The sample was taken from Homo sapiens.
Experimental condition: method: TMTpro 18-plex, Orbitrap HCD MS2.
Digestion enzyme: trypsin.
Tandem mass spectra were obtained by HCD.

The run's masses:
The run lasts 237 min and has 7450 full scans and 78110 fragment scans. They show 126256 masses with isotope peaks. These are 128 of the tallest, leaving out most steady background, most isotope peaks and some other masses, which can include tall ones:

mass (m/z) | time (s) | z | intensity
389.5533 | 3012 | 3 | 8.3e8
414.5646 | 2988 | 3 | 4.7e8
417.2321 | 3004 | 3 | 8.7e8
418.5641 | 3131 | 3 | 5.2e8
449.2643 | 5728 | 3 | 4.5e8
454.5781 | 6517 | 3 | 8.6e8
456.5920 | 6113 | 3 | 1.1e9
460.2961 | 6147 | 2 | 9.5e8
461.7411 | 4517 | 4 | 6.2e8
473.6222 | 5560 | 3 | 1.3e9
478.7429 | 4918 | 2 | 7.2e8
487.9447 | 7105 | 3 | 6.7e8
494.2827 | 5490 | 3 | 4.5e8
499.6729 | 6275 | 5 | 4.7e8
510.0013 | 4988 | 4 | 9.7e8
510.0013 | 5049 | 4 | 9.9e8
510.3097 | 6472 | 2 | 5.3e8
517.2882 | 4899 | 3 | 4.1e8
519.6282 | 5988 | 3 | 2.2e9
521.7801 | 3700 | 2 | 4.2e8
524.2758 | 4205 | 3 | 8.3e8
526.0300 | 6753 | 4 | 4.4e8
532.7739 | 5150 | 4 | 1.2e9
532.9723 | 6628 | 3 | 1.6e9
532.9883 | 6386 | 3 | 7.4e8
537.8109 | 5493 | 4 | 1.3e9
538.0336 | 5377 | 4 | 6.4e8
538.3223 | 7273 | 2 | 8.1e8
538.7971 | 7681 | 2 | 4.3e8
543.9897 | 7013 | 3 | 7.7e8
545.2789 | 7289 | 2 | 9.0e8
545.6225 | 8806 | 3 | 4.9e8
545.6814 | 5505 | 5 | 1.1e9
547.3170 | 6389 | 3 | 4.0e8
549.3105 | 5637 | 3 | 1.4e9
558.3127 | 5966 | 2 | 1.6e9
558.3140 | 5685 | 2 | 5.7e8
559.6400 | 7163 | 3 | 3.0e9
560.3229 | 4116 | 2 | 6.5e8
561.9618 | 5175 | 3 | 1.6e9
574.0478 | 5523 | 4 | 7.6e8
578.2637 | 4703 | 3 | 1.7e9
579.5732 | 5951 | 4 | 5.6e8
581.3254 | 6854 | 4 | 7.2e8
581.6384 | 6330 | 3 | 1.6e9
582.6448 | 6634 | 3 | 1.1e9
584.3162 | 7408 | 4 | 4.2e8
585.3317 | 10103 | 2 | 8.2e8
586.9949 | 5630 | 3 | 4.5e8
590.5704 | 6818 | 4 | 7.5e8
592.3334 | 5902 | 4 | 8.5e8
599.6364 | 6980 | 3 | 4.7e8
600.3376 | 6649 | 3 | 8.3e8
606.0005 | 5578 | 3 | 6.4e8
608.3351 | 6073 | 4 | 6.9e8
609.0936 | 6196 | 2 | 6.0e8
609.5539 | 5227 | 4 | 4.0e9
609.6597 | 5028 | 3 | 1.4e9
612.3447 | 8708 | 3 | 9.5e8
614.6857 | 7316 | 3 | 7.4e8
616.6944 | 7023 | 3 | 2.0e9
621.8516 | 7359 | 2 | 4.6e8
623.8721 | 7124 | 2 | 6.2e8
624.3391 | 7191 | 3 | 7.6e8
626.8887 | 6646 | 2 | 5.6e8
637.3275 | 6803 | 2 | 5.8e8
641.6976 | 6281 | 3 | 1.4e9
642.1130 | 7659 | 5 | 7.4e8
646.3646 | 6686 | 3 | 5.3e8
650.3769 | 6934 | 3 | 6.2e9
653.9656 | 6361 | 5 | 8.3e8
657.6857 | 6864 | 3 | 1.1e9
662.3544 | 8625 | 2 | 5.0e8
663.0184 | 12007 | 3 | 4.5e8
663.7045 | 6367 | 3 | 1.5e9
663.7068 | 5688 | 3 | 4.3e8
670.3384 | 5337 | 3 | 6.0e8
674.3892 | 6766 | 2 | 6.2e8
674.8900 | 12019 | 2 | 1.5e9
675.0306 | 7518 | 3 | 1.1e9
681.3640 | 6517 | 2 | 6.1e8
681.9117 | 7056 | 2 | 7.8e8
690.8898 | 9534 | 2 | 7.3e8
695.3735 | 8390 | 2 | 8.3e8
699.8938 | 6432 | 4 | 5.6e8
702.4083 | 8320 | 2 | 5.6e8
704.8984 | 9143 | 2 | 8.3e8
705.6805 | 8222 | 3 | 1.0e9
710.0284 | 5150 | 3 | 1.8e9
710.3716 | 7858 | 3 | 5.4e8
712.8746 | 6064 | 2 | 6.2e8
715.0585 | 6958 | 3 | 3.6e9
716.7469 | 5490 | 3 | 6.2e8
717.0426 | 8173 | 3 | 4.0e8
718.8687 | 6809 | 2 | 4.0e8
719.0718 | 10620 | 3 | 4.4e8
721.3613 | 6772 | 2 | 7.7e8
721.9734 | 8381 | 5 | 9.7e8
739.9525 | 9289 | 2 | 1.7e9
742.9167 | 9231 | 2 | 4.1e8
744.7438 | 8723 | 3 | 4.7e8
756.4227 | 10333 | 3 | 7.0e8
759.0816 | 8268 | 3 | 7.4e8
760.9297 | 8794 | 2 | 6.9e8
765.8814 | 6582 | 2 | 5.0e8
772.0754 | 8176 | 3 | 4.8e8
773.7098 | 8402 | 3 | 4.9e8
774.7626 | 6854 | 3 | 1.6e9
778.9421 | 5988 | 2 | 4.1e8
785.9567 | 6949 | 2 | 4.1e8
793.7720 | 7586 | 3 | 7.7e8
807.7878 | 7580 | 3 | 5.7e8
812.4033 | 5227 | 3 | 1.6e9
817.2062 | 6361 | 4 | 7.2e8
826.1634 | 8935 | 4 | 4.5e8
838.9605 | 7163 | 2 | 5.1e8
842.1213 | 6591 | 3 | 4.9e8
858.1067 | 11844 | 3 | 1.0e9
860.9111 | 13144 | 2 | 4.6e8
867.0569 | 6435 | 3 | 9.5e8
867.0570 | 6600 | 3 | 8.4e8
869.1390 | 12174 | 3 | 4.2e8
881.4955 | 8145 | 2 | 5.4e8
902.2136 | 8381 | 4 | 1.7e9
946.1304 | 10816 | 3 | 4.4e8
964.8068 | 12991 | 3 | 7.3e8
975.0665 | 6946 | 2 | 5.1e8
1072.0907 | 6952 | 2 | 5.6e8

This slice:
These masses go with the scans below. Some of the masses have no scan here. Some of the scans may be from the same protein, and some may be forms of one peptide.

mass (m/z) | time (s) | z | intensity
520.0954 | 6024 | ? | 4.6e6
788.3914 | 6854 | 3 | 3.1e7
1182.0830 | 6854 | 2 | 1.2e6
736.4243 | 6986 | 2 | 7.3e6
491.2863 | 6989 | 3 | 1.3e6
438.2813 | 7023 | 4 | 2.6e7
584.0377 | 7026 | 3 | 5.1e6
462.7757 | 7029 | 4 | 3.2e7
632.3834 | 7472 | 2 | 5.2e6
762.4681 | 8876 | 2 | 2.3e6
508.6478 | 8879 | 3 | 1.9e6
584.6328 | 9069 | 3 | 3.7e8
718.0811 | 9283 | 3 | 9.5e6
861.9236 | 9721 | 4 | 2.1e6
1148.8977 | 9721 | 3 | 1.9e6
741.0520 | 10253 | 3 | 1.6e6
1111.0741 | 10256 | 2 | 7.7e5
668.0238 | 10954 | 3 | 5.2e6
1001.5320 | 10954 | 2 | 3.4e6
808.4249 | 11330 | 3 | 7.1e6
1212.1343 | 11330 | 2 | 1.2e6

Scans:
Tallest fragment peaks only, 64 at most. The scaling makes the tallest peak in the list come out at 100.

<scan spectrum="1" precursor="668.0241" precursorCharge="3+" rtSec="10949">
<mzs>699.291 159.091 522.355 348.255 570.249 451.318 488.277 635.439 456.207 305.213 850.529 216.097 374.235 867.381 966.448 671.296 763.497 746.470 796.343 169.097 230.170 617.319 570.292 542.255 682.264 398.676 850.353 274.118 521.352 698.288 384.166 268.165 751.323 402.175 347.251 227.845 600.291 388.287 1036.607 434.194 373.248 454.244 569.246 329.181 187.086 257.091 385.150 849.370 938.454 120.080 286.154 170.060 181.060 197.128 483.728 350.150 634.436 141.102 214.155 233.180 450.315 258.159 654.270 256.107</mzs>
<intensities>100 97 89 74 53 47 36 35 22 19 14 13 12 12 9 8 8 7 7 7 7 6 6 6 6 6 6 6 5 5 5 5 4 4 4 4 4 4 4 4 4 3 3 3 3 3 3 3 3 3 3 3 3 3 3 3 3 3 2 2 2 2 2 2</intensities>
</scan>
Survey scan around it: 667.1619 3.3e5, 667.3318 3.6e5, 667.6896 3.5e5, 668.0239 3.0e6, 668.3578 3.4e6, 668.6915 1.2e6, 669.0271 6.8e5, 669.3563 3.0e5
Call: [TMTpro]-C[Trioxidation]NEPAVWSQLAK[TMTpro]
Match confidence: fairly confident
Source protein: Clathrin heavy chain 1 (CLTC, Q00610)
Identified fragments:
* 451.318 = y1
* 522.355 = y2
* 635.439 = y3
* 763.497 = y4
* 850.529 = y5
* 1036.607 = y6
* 456.207 = b1
* 570.249 = b2
* 699.291 = b3
* 796.343 = b4
* 867.381 = b5
* 966.448 = b6
* 746.470 = y4-NH3
* 682.264 = b3-NH3
* 849.370 = b5-H2O
* 850.353 = b5-NH3
* 542.255 = a2
* 671.296 = a3
* 938.454 = a6
* 141.102 = internal PA-CO
* 169.097 = internal PA
* 216.097 = internal SQ
* 256.107 = internal WS-H2O
* 258.159 = internal VW-CO
* 268.165 = internal PAV
* 274.118 = internal WS
* 286.154 = internal VW
* 329.181 = internal SQL
* 384.166 = internal WSQ-H2O
* 402.175 = internal WSQ
* 454.244 = internal PAVW
* 159.091 = Imm-W
* 305.213 = tag ion

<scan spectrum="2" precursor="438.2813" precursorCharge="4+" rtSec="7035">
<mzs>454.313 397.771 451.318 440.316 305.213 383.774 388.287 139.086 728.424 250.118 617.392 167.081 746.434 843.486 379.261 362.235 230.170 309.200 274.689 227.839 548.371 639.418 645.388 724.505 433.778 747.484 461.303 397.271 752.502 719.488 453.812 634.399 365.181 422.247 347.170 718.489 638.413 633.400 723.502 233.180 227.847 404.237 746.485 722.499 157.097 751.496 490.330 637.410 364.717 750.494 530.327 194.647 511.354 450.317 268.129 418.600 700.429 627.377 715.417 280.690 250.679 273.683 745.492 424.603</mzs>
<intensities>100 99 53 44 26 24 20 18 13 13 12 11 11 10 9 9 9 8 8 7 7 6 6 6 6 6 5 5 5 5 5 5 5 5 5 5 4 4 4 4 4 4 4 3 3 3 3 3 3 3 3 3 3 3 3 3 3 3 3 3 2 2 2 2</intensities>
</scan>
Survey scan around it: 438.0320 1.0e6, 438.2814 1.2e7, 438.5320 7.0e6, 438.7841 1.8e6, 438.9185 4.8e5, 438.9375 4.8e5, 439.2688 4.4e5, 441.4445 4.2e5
Call: [TMTpro]-GK[TMTpro]LPES[Dehydrated]PK[TMTpro]
Match confidence: fairly confident
Source protein: Nucleolar transcription factor 1 (UBTF, P17480)
Identified fragments:
* 451.318 = y1
* 548.371 = y2
* 274.689 = y2++
* 617.392 = y3
* 309.200 = y3++
* 746.434 = y4
* 843.486 = y5
* 422.247 = y5++
* 362.235 = b1
* 397.771 = b2++
* 454.313 = b3++
* 728.424 = y4-H2O
* 364.717 = y4-H2O++
* 433.778 = parent-H2O++++
* 139.086 = internal S[Dehydrated]P-CO
* 167.081 = internal S[Dehydrated]P
* 305.213 = tag ion

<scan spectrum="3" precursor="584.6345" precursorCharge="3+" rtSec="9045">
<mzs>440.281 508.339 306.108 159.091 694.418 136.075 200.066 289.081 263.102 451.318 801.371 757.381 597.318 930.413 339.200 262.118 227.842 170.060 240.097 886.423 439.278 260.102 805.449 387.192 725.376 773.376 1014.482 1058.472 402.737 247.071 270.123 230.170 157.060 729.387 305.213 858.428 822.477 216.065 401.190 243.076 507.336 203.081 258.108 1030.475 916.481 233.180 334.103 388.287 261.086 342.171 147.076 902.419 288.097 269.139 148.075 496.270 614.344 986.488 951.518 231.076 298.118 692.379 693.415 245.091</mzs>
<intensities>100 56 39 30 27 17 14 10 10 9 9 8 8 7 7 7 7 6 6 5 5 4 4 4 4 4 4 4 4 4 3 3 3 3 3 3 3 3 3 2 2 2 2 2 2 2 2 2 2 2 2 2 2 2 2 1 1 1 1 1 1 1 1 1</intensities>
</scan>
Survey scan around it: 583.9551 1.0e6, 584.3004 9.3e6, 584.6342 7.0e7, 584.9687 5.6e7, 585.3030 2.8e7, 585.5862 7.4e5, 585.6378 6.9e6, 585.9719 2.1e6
Call: none found

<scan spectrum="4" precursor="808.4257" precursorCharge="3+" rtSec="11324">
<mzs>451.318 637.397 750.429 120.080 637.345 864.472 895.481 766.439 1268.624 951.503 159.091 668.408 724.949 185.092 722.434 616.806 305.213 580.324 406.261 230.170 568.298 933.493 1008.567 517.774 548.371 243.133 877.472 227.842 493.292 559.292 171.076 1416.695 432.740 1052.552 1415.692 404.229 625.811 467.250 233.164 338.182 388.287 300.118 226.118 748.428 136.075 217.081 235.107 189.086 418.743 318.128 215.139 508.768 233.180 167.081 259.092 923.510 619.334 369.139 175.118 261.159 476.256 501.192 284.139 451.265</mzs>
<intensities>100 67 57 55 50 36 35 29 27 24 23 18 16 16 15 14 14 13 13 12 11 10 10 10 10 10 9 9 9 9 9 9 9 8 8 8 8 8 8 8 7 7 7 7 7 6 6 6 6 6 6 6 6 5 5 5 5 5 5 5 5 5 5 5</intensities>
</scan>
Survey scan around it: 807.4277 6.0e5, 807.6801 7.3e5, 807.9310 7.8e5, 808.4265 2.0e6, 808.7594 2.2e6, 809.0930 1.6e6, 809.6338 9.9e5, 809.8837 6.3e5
Call: [TMTpro]-TSSGLGGSTTDFLEEWK[TMTpro]
Match confidence: confident
Source protein: PRKC apoptosis WT1 regulator protein (PAWR, Q96IZ0)
Identified fragments:
* 451.318 = y1
* 637.397 = y2
* 766.439 = y3
* 895.481 = y4
* 1008.567 = y5
* 406.261 = b1
* 493.292 = b2
* 580.324 = b3
* 637.345 = b4
* 750.429 = b5
* 864.472 = b7
* 951.503 = b8
* 1052.552 = b9
* 1268.624 = b11
* 1415.692 = b12
* 748.428 = y3-H2O
* 877.472 = y4-H2O
* 619.334 = b4-H2O
* 933.493 = b8-H2O
* 722.434 = a5
* 923.510 = a8
* 171.076 = internal ST-H2O
* 189.086 = internal ST
* 215.139 = internal LE-CO
* 217.081 = internal TD
* 233.164 = internal FL-CO
* 243.133 = internal LE
* 259.092 = internal EE
* 261.159 = internal FL
* 300.118 = internal TTD-H2O
* 318.128 = internal TTD
* 120.080 = Imm-F
* 159.091 = Imm-W
* 305.213 = tag ion
* 1416.695 = b12 isotope

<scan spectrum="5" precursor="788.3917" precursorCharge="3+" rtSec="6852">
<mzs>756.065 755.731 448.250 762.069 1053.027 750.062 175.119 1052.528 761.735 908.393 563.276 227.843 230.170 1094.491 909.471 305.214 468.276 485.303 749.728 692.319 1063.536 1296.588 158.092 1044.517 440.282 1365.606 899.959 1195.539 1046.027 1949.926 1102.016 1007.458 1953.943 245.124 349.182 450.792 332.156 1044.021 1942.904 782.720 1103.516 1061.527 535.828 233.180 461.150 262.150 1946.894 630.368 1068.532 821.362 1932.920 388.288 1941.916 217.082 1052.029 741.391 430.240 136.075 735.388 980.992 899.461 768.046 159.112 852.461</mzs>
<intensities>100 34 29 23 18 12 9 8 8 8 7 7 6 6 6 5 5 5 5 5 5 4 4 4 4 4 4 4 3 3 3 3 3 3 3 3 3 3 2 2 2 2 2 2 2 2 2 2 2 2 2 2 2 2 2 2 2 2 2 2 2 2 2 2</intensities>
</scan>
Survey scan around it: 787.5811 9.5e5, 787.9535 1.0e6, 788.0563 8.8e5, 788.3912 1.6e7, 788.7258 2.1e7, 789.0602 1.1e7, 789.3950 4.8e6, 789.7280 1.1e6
Call: [TMTpro]-YK[TMTpro]S[Phospho]TTSVSEEDVSSR
Match confidence: confident
Source protein: PRKC apoptosis WT1 regulator protein (PAWR, Q96IZ0)
Identified fragments:
* 175.119 = y1
* 262.150 = y2
* 349.182 = y3
* 448.250 = y4
* 563.276 = y5
* 692.319 = y6
* 821.362 = y7
* 908.393 = y8
* 1007.458 = y9
* 1094.491 = y10
* 1195.539 = y11
* 1296.588 = y12
* 468.276 = b1
* 450.792 = b2++
* 158.092 = y1-NH3
* 245.124 = y2-NH3
* 332.156 = y3-NH3
* 430.240 = y4-H2O
* 1365.606 = y13-H3PO4
* 899.461 = y14-H3PO4++
* 485.303 = b3-H3PO4++
* 535.828 = b4-H3PO4++
* 909.471 = b11-H3PO4++
* 440.282 = a1
* 755.731 = parent-H3PO4+++
* 782.720 = parent-NH3+++
* 461.150 = internal SEED
* 136.075 = Imm-Y
* 305.214 = tag ion

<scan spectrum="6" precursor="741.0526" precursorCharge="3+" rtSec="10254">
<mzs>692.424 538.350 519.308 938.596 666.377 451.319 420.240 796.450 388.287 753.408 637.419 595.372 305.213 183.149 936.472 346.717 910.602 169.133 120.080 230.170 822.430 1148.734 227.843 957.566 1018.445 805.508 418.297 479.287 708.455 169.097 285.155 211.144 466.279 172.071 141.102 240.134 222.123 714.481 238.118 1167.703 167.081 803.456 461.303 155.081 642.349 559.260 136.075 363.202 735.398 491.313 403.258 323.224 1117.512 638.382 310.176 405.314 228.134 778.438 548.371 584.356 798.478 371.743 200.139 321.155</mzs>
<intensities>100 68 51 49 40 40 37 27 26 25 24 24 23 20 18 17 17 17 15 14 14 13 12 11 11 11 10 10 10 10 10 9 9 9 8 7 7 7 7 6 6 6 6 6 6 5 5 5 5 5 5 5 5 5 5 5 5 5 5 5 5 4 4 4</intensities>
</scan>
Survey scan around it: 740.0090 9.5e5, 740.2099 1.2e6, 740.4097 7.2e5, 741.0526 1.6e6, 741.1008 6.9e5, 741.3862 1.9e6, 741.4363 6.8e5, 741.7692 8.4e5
Call: [TMTpro]-DVFSC[Trioxidation]NVGNLQPGSK[TMTpro]
Match confidence: fairly confident
Source protein: von Willebrand factor A domain-containing protein 5A (VWA5A, O00534)
Identified fragments:
* 451.319 = y1
* 538.350 = y2
* 595.372 = y3
* 692.424 = y4
* 346.717 = y4++
* 420.240 = b1
* 519.308 = b2
* 666.377 = b3
* 753.408 = b4
* 1018.445 = b6
* 1117.512 = b7
* 803.456 = y5-NH3
* 735.398 = b4-H2O
* 491.313 = a2
* 638.382 = a3
* 155.081 = internal PG
* 172.071 = internal GN
* 200.139 = internal NL-CO
* 228.134 = internal NL
* 285.155 = internal GNL
* 120.080 = Imm-F
* 305.213 = tag ion

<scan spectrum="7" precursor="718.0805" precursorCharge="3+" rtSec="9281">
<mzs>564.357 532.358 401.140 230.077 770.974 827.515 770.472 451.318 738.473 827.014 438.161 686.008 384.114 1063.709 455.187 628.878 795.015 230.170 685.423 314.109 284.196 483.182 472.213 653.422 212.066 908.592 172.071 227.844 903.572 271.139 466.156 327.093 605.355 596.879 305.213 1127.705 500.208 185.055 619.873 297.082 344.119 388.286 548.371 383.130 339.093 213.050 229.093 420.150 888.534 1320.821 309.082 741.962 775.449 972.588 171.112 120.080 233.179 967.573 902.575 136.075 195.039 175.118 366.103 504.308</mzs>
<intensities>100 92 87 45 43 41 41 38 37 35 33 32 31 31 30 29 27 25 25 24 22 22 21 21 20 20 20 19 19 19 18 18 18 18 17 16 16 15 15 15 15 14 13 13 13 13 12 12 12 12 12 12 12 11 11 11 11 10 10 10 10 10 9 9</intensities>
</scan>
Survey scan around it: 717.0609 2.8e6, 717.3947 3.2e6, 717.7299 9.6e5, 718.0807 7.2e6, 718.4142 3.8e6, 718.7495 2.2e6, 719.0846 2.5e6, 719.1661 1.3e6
Call: DNNGVIGLLEPM[Oxidation]K[TMTpro]K[TMTpro]
Match confidence: confident
Source protein: Regulator of chromosome condensation (RCC1, P18754)
Identified fragments:
* 451.318 = y1
* 1127.705 = y4
* 564.357 = y4++
* 628.878 = y5++
* 685.423 = y6++
* 741.962 = y7++
* 770.472 = y8++
* 827.014 = y9++
* 230.077 = b2
* 344.119 = b3
* 401.140 = b4
* 500.208 = b5
* 1063.709 = y4-CH4SO
* 532.358 = y4-CH4SO++
* 596.879 = y5-CH4SO++
* 619.873 = y5-H2O++
* 653.422 = y6-CH4SO++
* 738.473 = y8-CH4SO++
* 795.015 = y9-CH4SO++
* 212.066 = b2-H2O
* 213.050 = b2-NH3
* 327.093 = b3-NH3
* 383.130 = b4-H2O
* 384.114 = b4-NH3
* 483.182 = b5-NH3
* 472.213 = a5
* 271.139 = internal NGV
* 284.196 = internal IGL
* 305.213 = tag ion
* 770.974 = y8++ isotope
* 827.515 = y9++ isotope

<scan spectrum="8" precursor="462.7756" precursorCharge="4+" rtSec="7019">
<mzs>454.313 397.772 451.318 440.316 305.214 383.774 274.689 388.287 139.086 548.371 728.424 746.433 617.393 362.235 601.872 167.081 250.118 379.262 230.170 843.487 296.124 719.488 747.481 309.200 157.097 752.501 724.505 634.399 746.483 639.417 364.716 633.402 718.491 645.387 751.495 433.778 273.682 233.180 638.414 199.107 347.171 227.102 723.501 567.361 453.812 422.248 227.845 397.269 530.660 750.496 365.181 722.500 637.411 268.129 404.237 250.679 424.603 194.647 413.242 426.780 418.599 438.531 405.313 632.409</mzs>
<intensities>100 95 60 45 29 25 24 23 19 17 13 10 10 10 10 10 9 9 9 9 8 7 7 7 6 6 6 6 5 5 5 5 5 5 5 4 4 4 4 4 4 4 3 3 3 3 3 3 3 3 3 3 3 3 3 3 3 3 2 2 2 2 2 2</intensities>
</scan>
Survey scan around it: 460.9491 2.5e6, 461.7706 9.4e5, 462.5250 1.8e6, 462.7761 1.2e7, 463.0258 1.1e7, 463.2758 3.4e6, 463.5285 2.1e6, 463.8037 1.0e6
Against scan 2, the neutral mass is about 97.98 Da heavier. Shared peaks include that scan's b1, b2++, b3++, y1, y2 and y2++.
Call: [TMTpro]-GK[TMTpro]LPES[Phospho]PK[TMTpro]
Match confidence: confident
Source protein: Nucleolar transcription factor 1 (UBTF, P17480)
Identified fragments:
* 451.318 = y1
* 548.371 = y2
* 274.689 = y2++
* 362.235 = b1
* 397.772 = b2++
* 454.313 = b3++
* 567.361 = b5++
* 617.393 = y3-H3PO4
* 309.200 = y3-H3PO4++
* 746.433 = y4-H3PO4
* 843.487 = y5-H3PO4
* 422.248 = y5-H3PO4++
* 601.872 = b6-H3PO4++
* 199.107 = internal PE-CO
* 227.102 = internal PE
* 305.214 = tag ion

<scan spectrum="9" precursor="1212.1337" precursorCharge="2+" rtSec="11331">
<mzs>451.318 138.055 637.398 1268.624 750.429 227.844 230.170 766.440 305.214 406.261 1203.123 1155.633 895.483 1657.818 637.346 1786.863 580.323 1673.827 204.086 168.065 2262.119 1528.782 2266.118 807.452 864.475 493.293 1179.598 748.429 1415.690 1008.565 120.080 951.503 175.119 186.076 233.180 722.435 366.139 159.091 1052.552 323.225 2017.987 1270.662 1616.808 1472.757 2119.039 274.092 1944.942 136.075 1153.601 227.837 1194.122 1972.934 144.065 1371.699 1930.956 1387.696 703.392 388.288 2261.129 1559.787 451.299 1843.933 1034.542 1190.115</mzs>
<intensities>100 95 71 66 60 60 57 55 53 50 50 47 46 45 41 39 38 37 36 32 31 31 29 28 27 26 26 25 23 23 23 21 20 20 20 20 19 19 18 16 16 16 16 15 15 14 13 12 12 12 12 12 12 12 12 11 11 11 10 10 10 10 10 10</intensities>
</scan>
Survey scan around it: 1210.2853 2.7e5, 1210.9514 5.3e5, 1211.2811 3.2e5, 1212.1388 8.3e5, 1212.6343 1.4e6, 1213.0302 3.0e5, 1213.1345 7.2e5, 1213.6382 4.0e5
Same neutral mass as scan 4, at another charge and at about the same time. The peaks in common include scan 4's b9, b11, b12, y1, y2, y3, y4 and y5.
Call: [TMTpro]-TSSGLGGSTTDFLEEWK[TMTpro]
Match confidence: confident
Source protein: PRKC apoptosis WT1 regulator protein (PAWR, Q96IZ0)
Identified fragments:
* 451.318 = y1
* 637.398 = y2
* 766.440 = y3
* 895.483 = y4
* 1008.565 = y5
* 1155.633 = y6
* 1270.662 = y7
* 1371.699 = y8
* 1472.757 = y9
* 1559.787 = y10
* 1616.808 = y11
* 1673.827 = y12
* 1843.933 = y14
* 1930.956 = y15
* 2017.987 = y16
* 406.261 = b1
* 493.293 = b2
* 580.323 = b3
* 637.346 = b4
* 750.429 = b5
* 807.452 = b6
* 864.475 = b7
* 951.503 = b8
* 1052.552 = b9
* 1153.601 = b10
* 1268.624 = b11
* 1415.690 = b12
* 1528.782 = b13
* 1657.818 = b14
* 1786.863 = b15
* 1972.934 = b16
* 748.429 = y3-H2O
* 1034.542 = b9-H2O
* 722.435 = a5
* 1387.696 = a12
* 1944.942 = a16
* 1203.123 = parent-H2O++
* 120.080 = Imm-F
* 159.091 = Imm-W
* 305.214 = tag ion

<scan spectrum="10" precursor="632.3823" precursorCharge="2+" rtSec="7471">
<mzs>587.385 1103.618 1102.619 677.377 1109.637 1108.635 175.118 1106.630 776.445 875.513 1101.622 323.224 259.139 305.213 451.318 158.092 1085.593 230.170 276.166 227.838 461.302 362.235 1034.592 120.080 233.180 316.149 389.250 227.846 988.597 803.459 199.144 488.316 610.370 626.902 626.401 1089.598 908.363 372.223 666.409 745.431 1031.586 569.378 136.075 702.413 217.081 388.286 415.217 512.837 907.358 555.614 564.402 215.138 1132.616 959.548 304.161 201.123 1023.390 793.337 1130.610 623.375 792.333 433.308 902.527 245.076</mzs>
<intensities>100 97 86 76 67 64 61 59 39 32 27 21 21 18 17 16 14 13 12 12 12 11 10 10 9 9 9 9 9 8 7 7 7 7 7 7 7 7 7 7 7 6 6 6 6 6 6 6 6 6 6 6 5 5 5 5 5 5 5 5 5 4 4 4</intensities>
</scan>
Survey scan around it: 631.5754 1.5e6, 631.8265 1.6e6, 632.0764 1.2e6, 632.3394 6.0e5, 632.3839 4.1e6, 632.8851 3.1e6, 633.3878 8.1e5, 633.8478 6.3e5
Call: [TMTpro]-GVTDVVITR
Match confidence: confident
Source protein: 2-oxoglutarate and iron-dependent oxygenase domain-containing protein 3 (OGFOD3, Q6PK18)
Identified fragments:
* 175.118 = y1
* 276.166 = y2
* 389.250 = y3
* 488.316 = y4
* 587.385 = y5
* 702.413 = y6
* 803.459 = y7
* 902.527 = y8
* 362.235 = b1
* 461.302 = b2
* 677.377 = b4
* 776.445 = b5
* 875.513 = b6
* 988.597 = b7
* 158.092 = y1-NH3
* 259.139 = y2-NH3
* 372.223 = y3-NH3
* 569.378 = y5-H2O
* 433.308 = a2
* 623.375 = parent-H2O++
* 316.149 = internal VTD
* 415.217 = internal VTDV
* 305.213 = tag ion

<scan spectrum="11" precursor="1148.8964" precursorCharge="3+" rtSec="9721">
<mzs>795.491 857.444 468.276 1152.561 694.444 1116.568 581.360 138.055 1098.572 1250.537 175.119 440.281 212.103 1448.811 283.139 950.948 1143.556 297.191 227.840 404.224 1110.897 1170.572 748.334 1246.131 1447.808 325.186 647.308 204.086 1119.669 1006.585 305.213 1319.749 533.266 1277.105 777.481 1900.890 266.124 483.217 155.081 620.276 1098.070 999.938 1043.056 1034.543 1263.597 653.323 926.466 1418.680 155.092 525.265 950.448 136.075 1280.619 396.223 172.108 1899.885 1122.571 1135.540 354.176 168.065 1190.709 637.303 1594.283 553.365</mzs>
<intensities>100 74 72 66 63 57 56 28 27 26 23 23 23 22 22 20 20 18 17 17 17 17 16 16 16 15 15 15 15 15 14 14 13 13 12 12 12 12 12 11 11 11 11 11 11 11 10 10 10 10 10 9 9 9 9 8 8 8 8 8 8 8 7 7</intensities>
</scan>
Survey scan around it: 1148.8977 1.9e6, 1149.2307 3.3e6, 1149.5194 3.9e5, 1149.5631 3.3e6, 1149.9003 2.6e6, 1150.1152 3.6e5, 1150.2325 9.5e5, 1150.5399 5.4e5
Call: [TMTpro]-YILTPGGLAEQPGQAEHQPES[Phospho]PLNETQR
Match confidence: confident
Source protein: Tyrosine-protein kinase receptor TYRO3 (TYRO3, Q06418)
Identified fragments:
* 175.119 = y1
* 404.224 = y3
* 533.266 = y4
* 647.308 = y5
* 857.444 = y7
* 1250.537 = y10
* 468.276 = b1
* 581.360 = b2
* 694.444 = b3
* 795.491 = b4
* 1006.585 = b7
* 1119.669 = b8
* 1190.709 = b9
* 1319.749 = b10
* 1447.808 = b11
* 1098.070 = b18++
* 926.466 = y8-H3PO4
* 1152.561 = y10-H3PO4
* 1280.619 = y11-H3PO4
* 1899.885 = y17-H3PO4
* 950.448 = y17-H3PO4++
* 777.481 = b4-H2O
* 440.281 = a1
* 553.365 = a2
* 155.081 = internal PG
* 212.103 = internal PGG
* 266.124 = internal HQ
* 283.139 = internal QPG
* 325.186 = internal PLN
* 354.176 = internal PGQA
* 396.223 = internal PGGLA
* 483.217 = internal PGQAE
* 525.265 = internal PGGLAE
* 620.276 = internal PGQAEH
* 136.075 = Imm-Y
* 305.213 = tag ion
* 950.948 = y17-H3PO4++ isotope
* 1098.572 = b18++ isotope
* 1448.811 = b11 isotope
* 1900.890 = y17-H3PO4 isotope

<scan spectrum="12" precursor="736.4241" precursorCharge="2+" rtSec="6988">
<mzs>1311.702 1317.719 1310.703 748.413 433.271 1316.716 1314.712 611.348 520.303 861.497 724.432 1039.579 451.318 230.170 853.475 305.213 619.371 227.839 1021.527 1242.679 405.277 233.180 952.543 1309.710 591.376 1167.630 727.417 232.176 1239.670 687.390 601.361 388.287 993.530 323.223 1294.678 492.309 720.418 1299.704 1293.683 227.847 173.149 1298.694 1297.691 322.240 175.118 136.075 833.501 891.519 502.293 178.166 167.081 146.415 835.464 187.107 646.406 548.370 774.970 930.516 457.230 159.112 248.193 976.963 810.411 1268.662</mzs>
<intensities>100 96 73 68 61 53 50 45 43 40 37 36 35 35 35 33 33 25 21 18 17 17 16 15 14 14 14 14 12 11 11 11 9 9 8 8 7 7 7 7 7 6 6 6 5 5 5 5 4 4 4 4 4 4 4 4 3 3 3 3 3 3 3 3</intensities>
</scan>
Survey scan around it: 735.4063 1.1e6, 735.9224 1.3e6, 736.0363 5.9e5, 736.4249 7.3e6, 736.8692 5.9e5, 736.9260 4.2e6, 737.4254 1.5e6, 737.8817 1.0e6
Call: [TMTpro]-QSVELC[Carbamidomethyl]K[TMTpro]
Match confidence: confident
Source protein: Clathrin heavy chain 1 (CLTC, Q00610) (or a close relative)
Identified fragments:
* 451.318 = y1
* 611.348 = y2
* 724.432 = y3
* 853.475 = y4
* 952.543 = y5
* 1039.579 = y6
* 433.271 = b1
* 520.303 = b2
* 619.371 = b3
* 748.413 = b4
* 861.497 = b5
* 1021.527 = b6
* 835.464 = y4-H2O
* 502.293 = b2-H2O
* 601.361 = b3-H2O
* 405.277 = a1
* 492.309 = a2
* 591.376 = a3
* 720.418 = a4
* 833.501 = a5
* 993.530 = a6
* 727.417 = parent-H2O++
* 159.112 = internal SV-CO
* 187.107 = internal SV
* 305.213 = tag ion

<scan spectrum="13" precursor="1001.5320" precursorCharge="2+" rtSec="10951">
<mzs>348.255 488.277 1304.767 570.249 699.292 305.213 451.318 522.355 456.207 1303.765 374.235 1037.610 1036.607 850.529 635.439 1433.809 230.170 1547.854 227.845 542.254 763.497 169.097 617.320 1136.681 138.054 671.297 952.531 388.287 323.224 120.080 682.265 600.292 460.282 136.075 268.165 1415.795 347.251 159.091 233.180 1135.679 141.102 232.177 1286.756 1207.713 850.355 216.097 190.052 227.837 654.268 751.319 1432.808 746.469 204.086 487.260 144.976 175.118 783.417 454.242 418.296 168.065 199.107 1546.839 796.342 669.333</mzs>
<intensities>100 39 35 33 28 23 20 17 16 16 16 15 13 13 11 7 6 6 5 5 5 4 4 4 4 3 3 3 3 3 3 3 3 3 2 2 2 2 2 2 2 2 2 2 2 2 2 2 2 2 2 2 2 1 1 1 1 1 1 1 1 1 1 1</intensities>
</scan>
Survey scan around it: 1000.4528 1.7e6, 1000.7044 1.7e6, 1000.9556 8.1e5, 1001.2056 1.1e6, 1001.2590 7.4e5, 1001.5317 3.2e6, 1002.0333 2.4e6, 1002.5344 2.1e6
Same neutral mass as scan 1, at another charge and at about the same time. Shared peaks include scan 1's b3, b4, y1, y2, y3, y4, y5 and y6.
Call: [TMTpro]-C[Trioxidation]NEPAVWSQLAK[TMTpro]
Match confidence: fairly confident
Source protein: Clathrin heavy chain 1 (CLTC, Q00610)
Identified fragments:
* 451.318 = y1
* 522.355 = y2
* 635.439 = y3
* 763.497 = y4
* 850.529 = y5
* 1036.607 = y6
* 1135.679 = y7
* 1303.765 = y9
* 1432.808 = y10
* 1546.839 = y11
* 456.207 = b1
* 570.249 = b2
* 699.292 = b3
* 796.342 = b4
* 746.469 = y4-NH3
* 682.265 = b3-NH3
* 850.355 = b5-NH3
* 542.254 = a2
* 671.297 = a3
* 268.165 = internal PAV
* 454.242 = internal PAVW
* 669.333 = internal PAVWSQ
* 159.091 = Imm-W
* 305.213 = tag ion
* 1037.610 = y6 isotope

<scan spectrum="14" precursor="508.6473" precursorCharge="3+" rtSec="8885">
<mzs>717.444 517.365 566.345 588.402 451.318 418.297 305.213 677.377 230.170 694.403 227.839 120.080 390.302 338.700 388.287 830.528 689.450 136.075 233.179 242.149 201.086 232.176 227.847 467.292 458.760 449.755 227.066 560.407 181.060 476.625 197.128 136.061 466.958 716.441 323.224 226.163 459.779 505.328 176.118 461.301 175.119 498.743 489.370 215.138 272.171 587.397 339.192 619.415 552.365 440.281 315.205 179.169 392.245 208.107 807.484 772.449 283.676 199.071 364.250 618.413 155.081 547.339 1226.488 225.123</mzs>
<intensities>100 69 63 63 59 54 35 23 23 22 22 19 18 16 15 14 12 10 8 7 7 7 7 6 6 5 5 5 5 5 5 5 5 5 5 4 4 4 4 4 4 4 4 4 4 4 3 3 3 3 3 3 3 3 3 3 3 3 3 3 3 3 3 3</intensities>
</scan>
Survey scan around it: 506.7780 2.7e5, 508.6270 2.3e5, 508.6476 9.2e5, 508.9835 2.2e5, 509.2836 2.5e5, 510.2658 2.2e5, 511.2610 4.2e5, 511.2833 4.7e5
Call: [TMTpro]-IVAELQDK[TMTpro]
Match confidence: confident
Source protein: von Willebrand factor A domain-containing protein 5A (VWA5A, O00534)
Identified fragments:
* 451.318 = y1
* 226.163 = y1++
* 566.345 = y2
* 283.676 = y2++
* 694.403 = y3
* 807.484 = y4
* 418.297 = b1
* 517.365 = b2
* 588.402 = b3
* 717.444 = b4
* 830.528 = b5
* 677.377 = y3-NH3
* 338.700 = y3-H2O++
* 339.192 = y3-NH3++
* 390.302 = a1
* 489.370 = a2
* 560.407 = a3
* 689.450 = a4
* 201.086 = internal AE
* 242.149 = internal LQ
* 305.213 = tag ion

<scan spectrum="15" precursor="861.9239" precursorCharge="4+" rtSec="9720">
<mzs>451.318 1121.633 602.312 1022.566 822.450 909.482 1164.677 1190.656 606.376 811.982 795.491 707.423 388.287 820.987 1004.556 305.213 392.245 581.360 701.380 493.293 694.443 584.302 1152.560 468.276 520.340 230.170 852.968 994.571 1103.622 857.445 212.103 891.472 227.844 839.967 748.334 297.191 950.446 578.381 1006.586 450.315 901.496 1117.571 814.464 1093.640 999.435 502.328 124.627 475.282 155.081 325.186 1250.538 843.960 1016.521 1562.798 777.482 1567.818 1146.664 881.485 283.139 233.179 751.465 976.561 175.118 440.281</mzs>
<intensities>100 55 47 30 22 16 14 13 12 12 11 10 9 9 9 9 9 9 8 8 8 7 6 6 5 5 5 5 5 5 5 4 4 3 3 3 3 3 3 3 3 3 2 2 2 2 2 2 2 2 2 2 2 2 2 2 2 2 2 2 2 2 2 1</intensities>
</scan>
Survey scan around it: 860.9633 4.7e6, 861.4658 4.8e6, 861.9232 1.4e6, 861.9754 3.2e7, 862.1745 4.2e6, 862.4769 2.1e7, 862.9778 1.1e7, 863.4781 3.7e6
Same neutral mass as scan 11, at another charge and at about the same time. Shared peaks include scan 11's b1, b2, b3, b4, b7, y1, y7 and y10.
Call: [TMTpro]-YILTPGGLAEQPGQAEHQPES[Phospho]PLNETQR
Match confidence: fairly confident
Source protein: Tyrosine-protein kinase receptor TYRO3 (TYRO3, Q06418)
Identified fragments:
* 175.118 = y1
* 857.445 = y7
* 1250.538 = y10
* 999.435 = y17++
* 468.276 = b1
* 581.360 = b2
* 694.443 = b3
* 795.491 = b4
* 1006.586 = b7
* 1152.560 = y10-H3PO4
* 950.446 = y17-H3PO4++
* 777.482 = b4-H2O
* 440.281 = a1
* 305.213 = tag ion

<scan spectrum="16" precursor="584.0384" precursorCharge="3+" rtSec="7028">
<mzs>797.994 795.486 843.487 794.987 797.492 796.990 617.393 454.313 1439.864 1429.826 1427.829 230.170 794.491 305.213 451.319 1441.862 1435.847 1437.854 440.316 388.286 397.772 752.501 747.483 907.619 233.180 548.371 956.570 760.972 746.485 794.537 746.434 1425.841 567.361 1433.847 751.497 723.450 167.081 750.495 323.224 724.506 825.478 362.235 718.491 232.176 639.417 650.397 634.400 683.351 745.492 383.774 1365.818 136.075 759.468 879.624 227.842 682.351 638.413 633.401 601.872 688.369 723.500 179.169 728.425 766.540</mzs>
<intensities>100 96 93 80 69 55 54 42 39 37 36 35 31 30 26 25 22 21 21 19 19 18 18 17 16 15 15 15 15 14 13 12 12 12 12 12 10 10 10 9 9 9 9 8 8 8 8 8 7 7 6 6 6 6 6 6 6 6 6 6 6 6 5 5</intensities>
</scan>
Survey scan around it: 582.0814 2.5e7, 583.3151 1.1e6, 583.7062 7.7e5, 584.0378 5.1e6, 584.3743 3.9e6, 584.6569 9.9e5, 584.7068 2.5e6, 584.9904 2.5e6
Same neutral mass as scan 2, in a different charge state and at about the same time. The peaks in common include that scan's b1, b2++, b3++, y1, y2, y3, y4 and y5.
Call: [TMTpro]-GK[TMTpro]LPES[Dehydrated]PK[TMTpro]
Match confidence: fairly confident
Source protein: Nucleolar transcription factor 1 (UBTF, P17480)
Identified fragments:
* 451.319 = y1
* 548.371 = y2
* 617.393 = y3
* 746.434 = y4
* 843.487 = y5
* 956.570 = y6
* 362.235 = b1
* 794.537 = b2
* 397.772 = b2++
* 907.619 = b3
* 454.313 = b3++
* 567.361 = b5++
* 601.872 = b6++
* 650.397 = b7++
* 728.425 = y4-H2O
* 825.478 = y5-H2O
* 766.540 = a2
* 879.624 = a3
* 305.213 = tag ion

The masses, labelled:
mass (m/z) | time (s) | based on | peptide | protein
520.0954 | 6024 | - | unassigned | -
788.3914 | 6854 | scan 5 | [TMTpro]-YK[TMTpro]S[Phospho]TTSVSEEDVSSR | PAWR
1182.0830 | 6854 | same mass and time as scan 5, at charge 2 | [TMTpro]-YK[TMTpro]S[Phospho]TTSVSEEDVSSR | PAWR
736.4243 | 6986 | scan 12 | [TMTpro]-QSVELC[Carbamidomethyl]K[TMTpro] | CLTC (or a close relative)
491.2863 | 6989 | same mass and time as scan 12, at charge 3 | [TMTpro]-QSVELC[Carbamidomethyl]K[TMTpro] | CLTC (or a close relative)
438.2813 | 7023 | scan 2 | [TMTpro]-GK[TMTpro]LPES[Dehydrated]PK[TMTpro] | UBTF
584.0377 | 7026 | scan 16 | [TMTpro]-GK[TMTpro]LPES[Dehydrated]PK[TMTpro] | UBTF
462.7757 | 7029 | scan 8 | [TMTpro]-GK[TMTpro]LPES[Phospho]PK[TMTpro] | UBTF
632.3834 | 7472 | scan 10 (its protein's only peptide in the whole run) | [TMTpro]-GVTDVVITR | OGFOD3 (rests on one peptide)
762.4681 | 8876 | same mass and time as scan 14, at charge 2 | [TMTpro]-IVAELQDK[TMTpro] | VWA5A
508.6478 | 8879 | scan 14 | [TMTpro]-IVAELQDK[TMTpro] | VWA5A
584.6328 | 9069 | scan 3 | unassigned | -
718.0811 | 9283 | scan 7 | DNNGVIGLLEPM[Oxidation]K[TMTpro]K[TMTpro] | RCC1
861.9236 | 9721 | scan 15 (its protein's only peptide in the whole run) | [TMTpro]-YILTPGGLAEQPGQAEHQPES[Phospho]PLNETQR | TYRO3 (rests on one peptide)
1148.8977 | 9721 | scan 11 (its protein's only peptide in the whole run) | [TMTpro]-YILTPGGLAEQPGQAEHQPES[Phospho]PLNETQR | TYRO3 (rests on one peptide)
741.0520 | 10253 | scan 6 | [TMTpro]-DVFSC[Trioxidation]NVGNLQPGSK[TMTpro] | VWA5A
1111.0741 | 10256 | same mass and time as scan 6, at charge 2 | [TMTpro]-DVFSC[Trioxidation]NVGNLQPGSK[TMTpro] | VWA5A
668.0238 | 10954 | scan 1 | [TMTpro]-C[Trioxidation]NEPAVWSQLAK[TMTpro] | CLTC
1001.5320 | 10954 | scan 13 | [TMTpro]-C[Trioxidation]NEPAVWSQLAK[TMTpro] | CLTC
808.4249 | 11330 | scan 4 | [TMTpro]-TSSGLGGSTTDFLEEWK[TMTpro] | PAWR
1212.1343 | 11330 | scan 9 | [TMTpro]-TSSGLGGSTTDFLEEWK[TMTpro] | PAWR

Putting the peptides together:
- Scans 1, 12 and 13: 2 peptides of Clathrin heavy chain 1 (CLTC, Q00610). These scans cover residues 1102-1113 and 1523-1529 of its 1675 residues. 1 of the peptides could also come from a close relative.
- Scans 4, 5 and 9: 2 peptides of PRKC apoptosis WT1 regulator protein (PAWR, Q96IZ0). These scans cover residues 8-24 and 226-240 of its 340 residues.
- Scans 6 and 14: 2 peptides of von Willebrand factor A domain-containing protein 5A (VWA5A, O00534). These scans cover residues 73-80 and 108-122 of its 786 residues.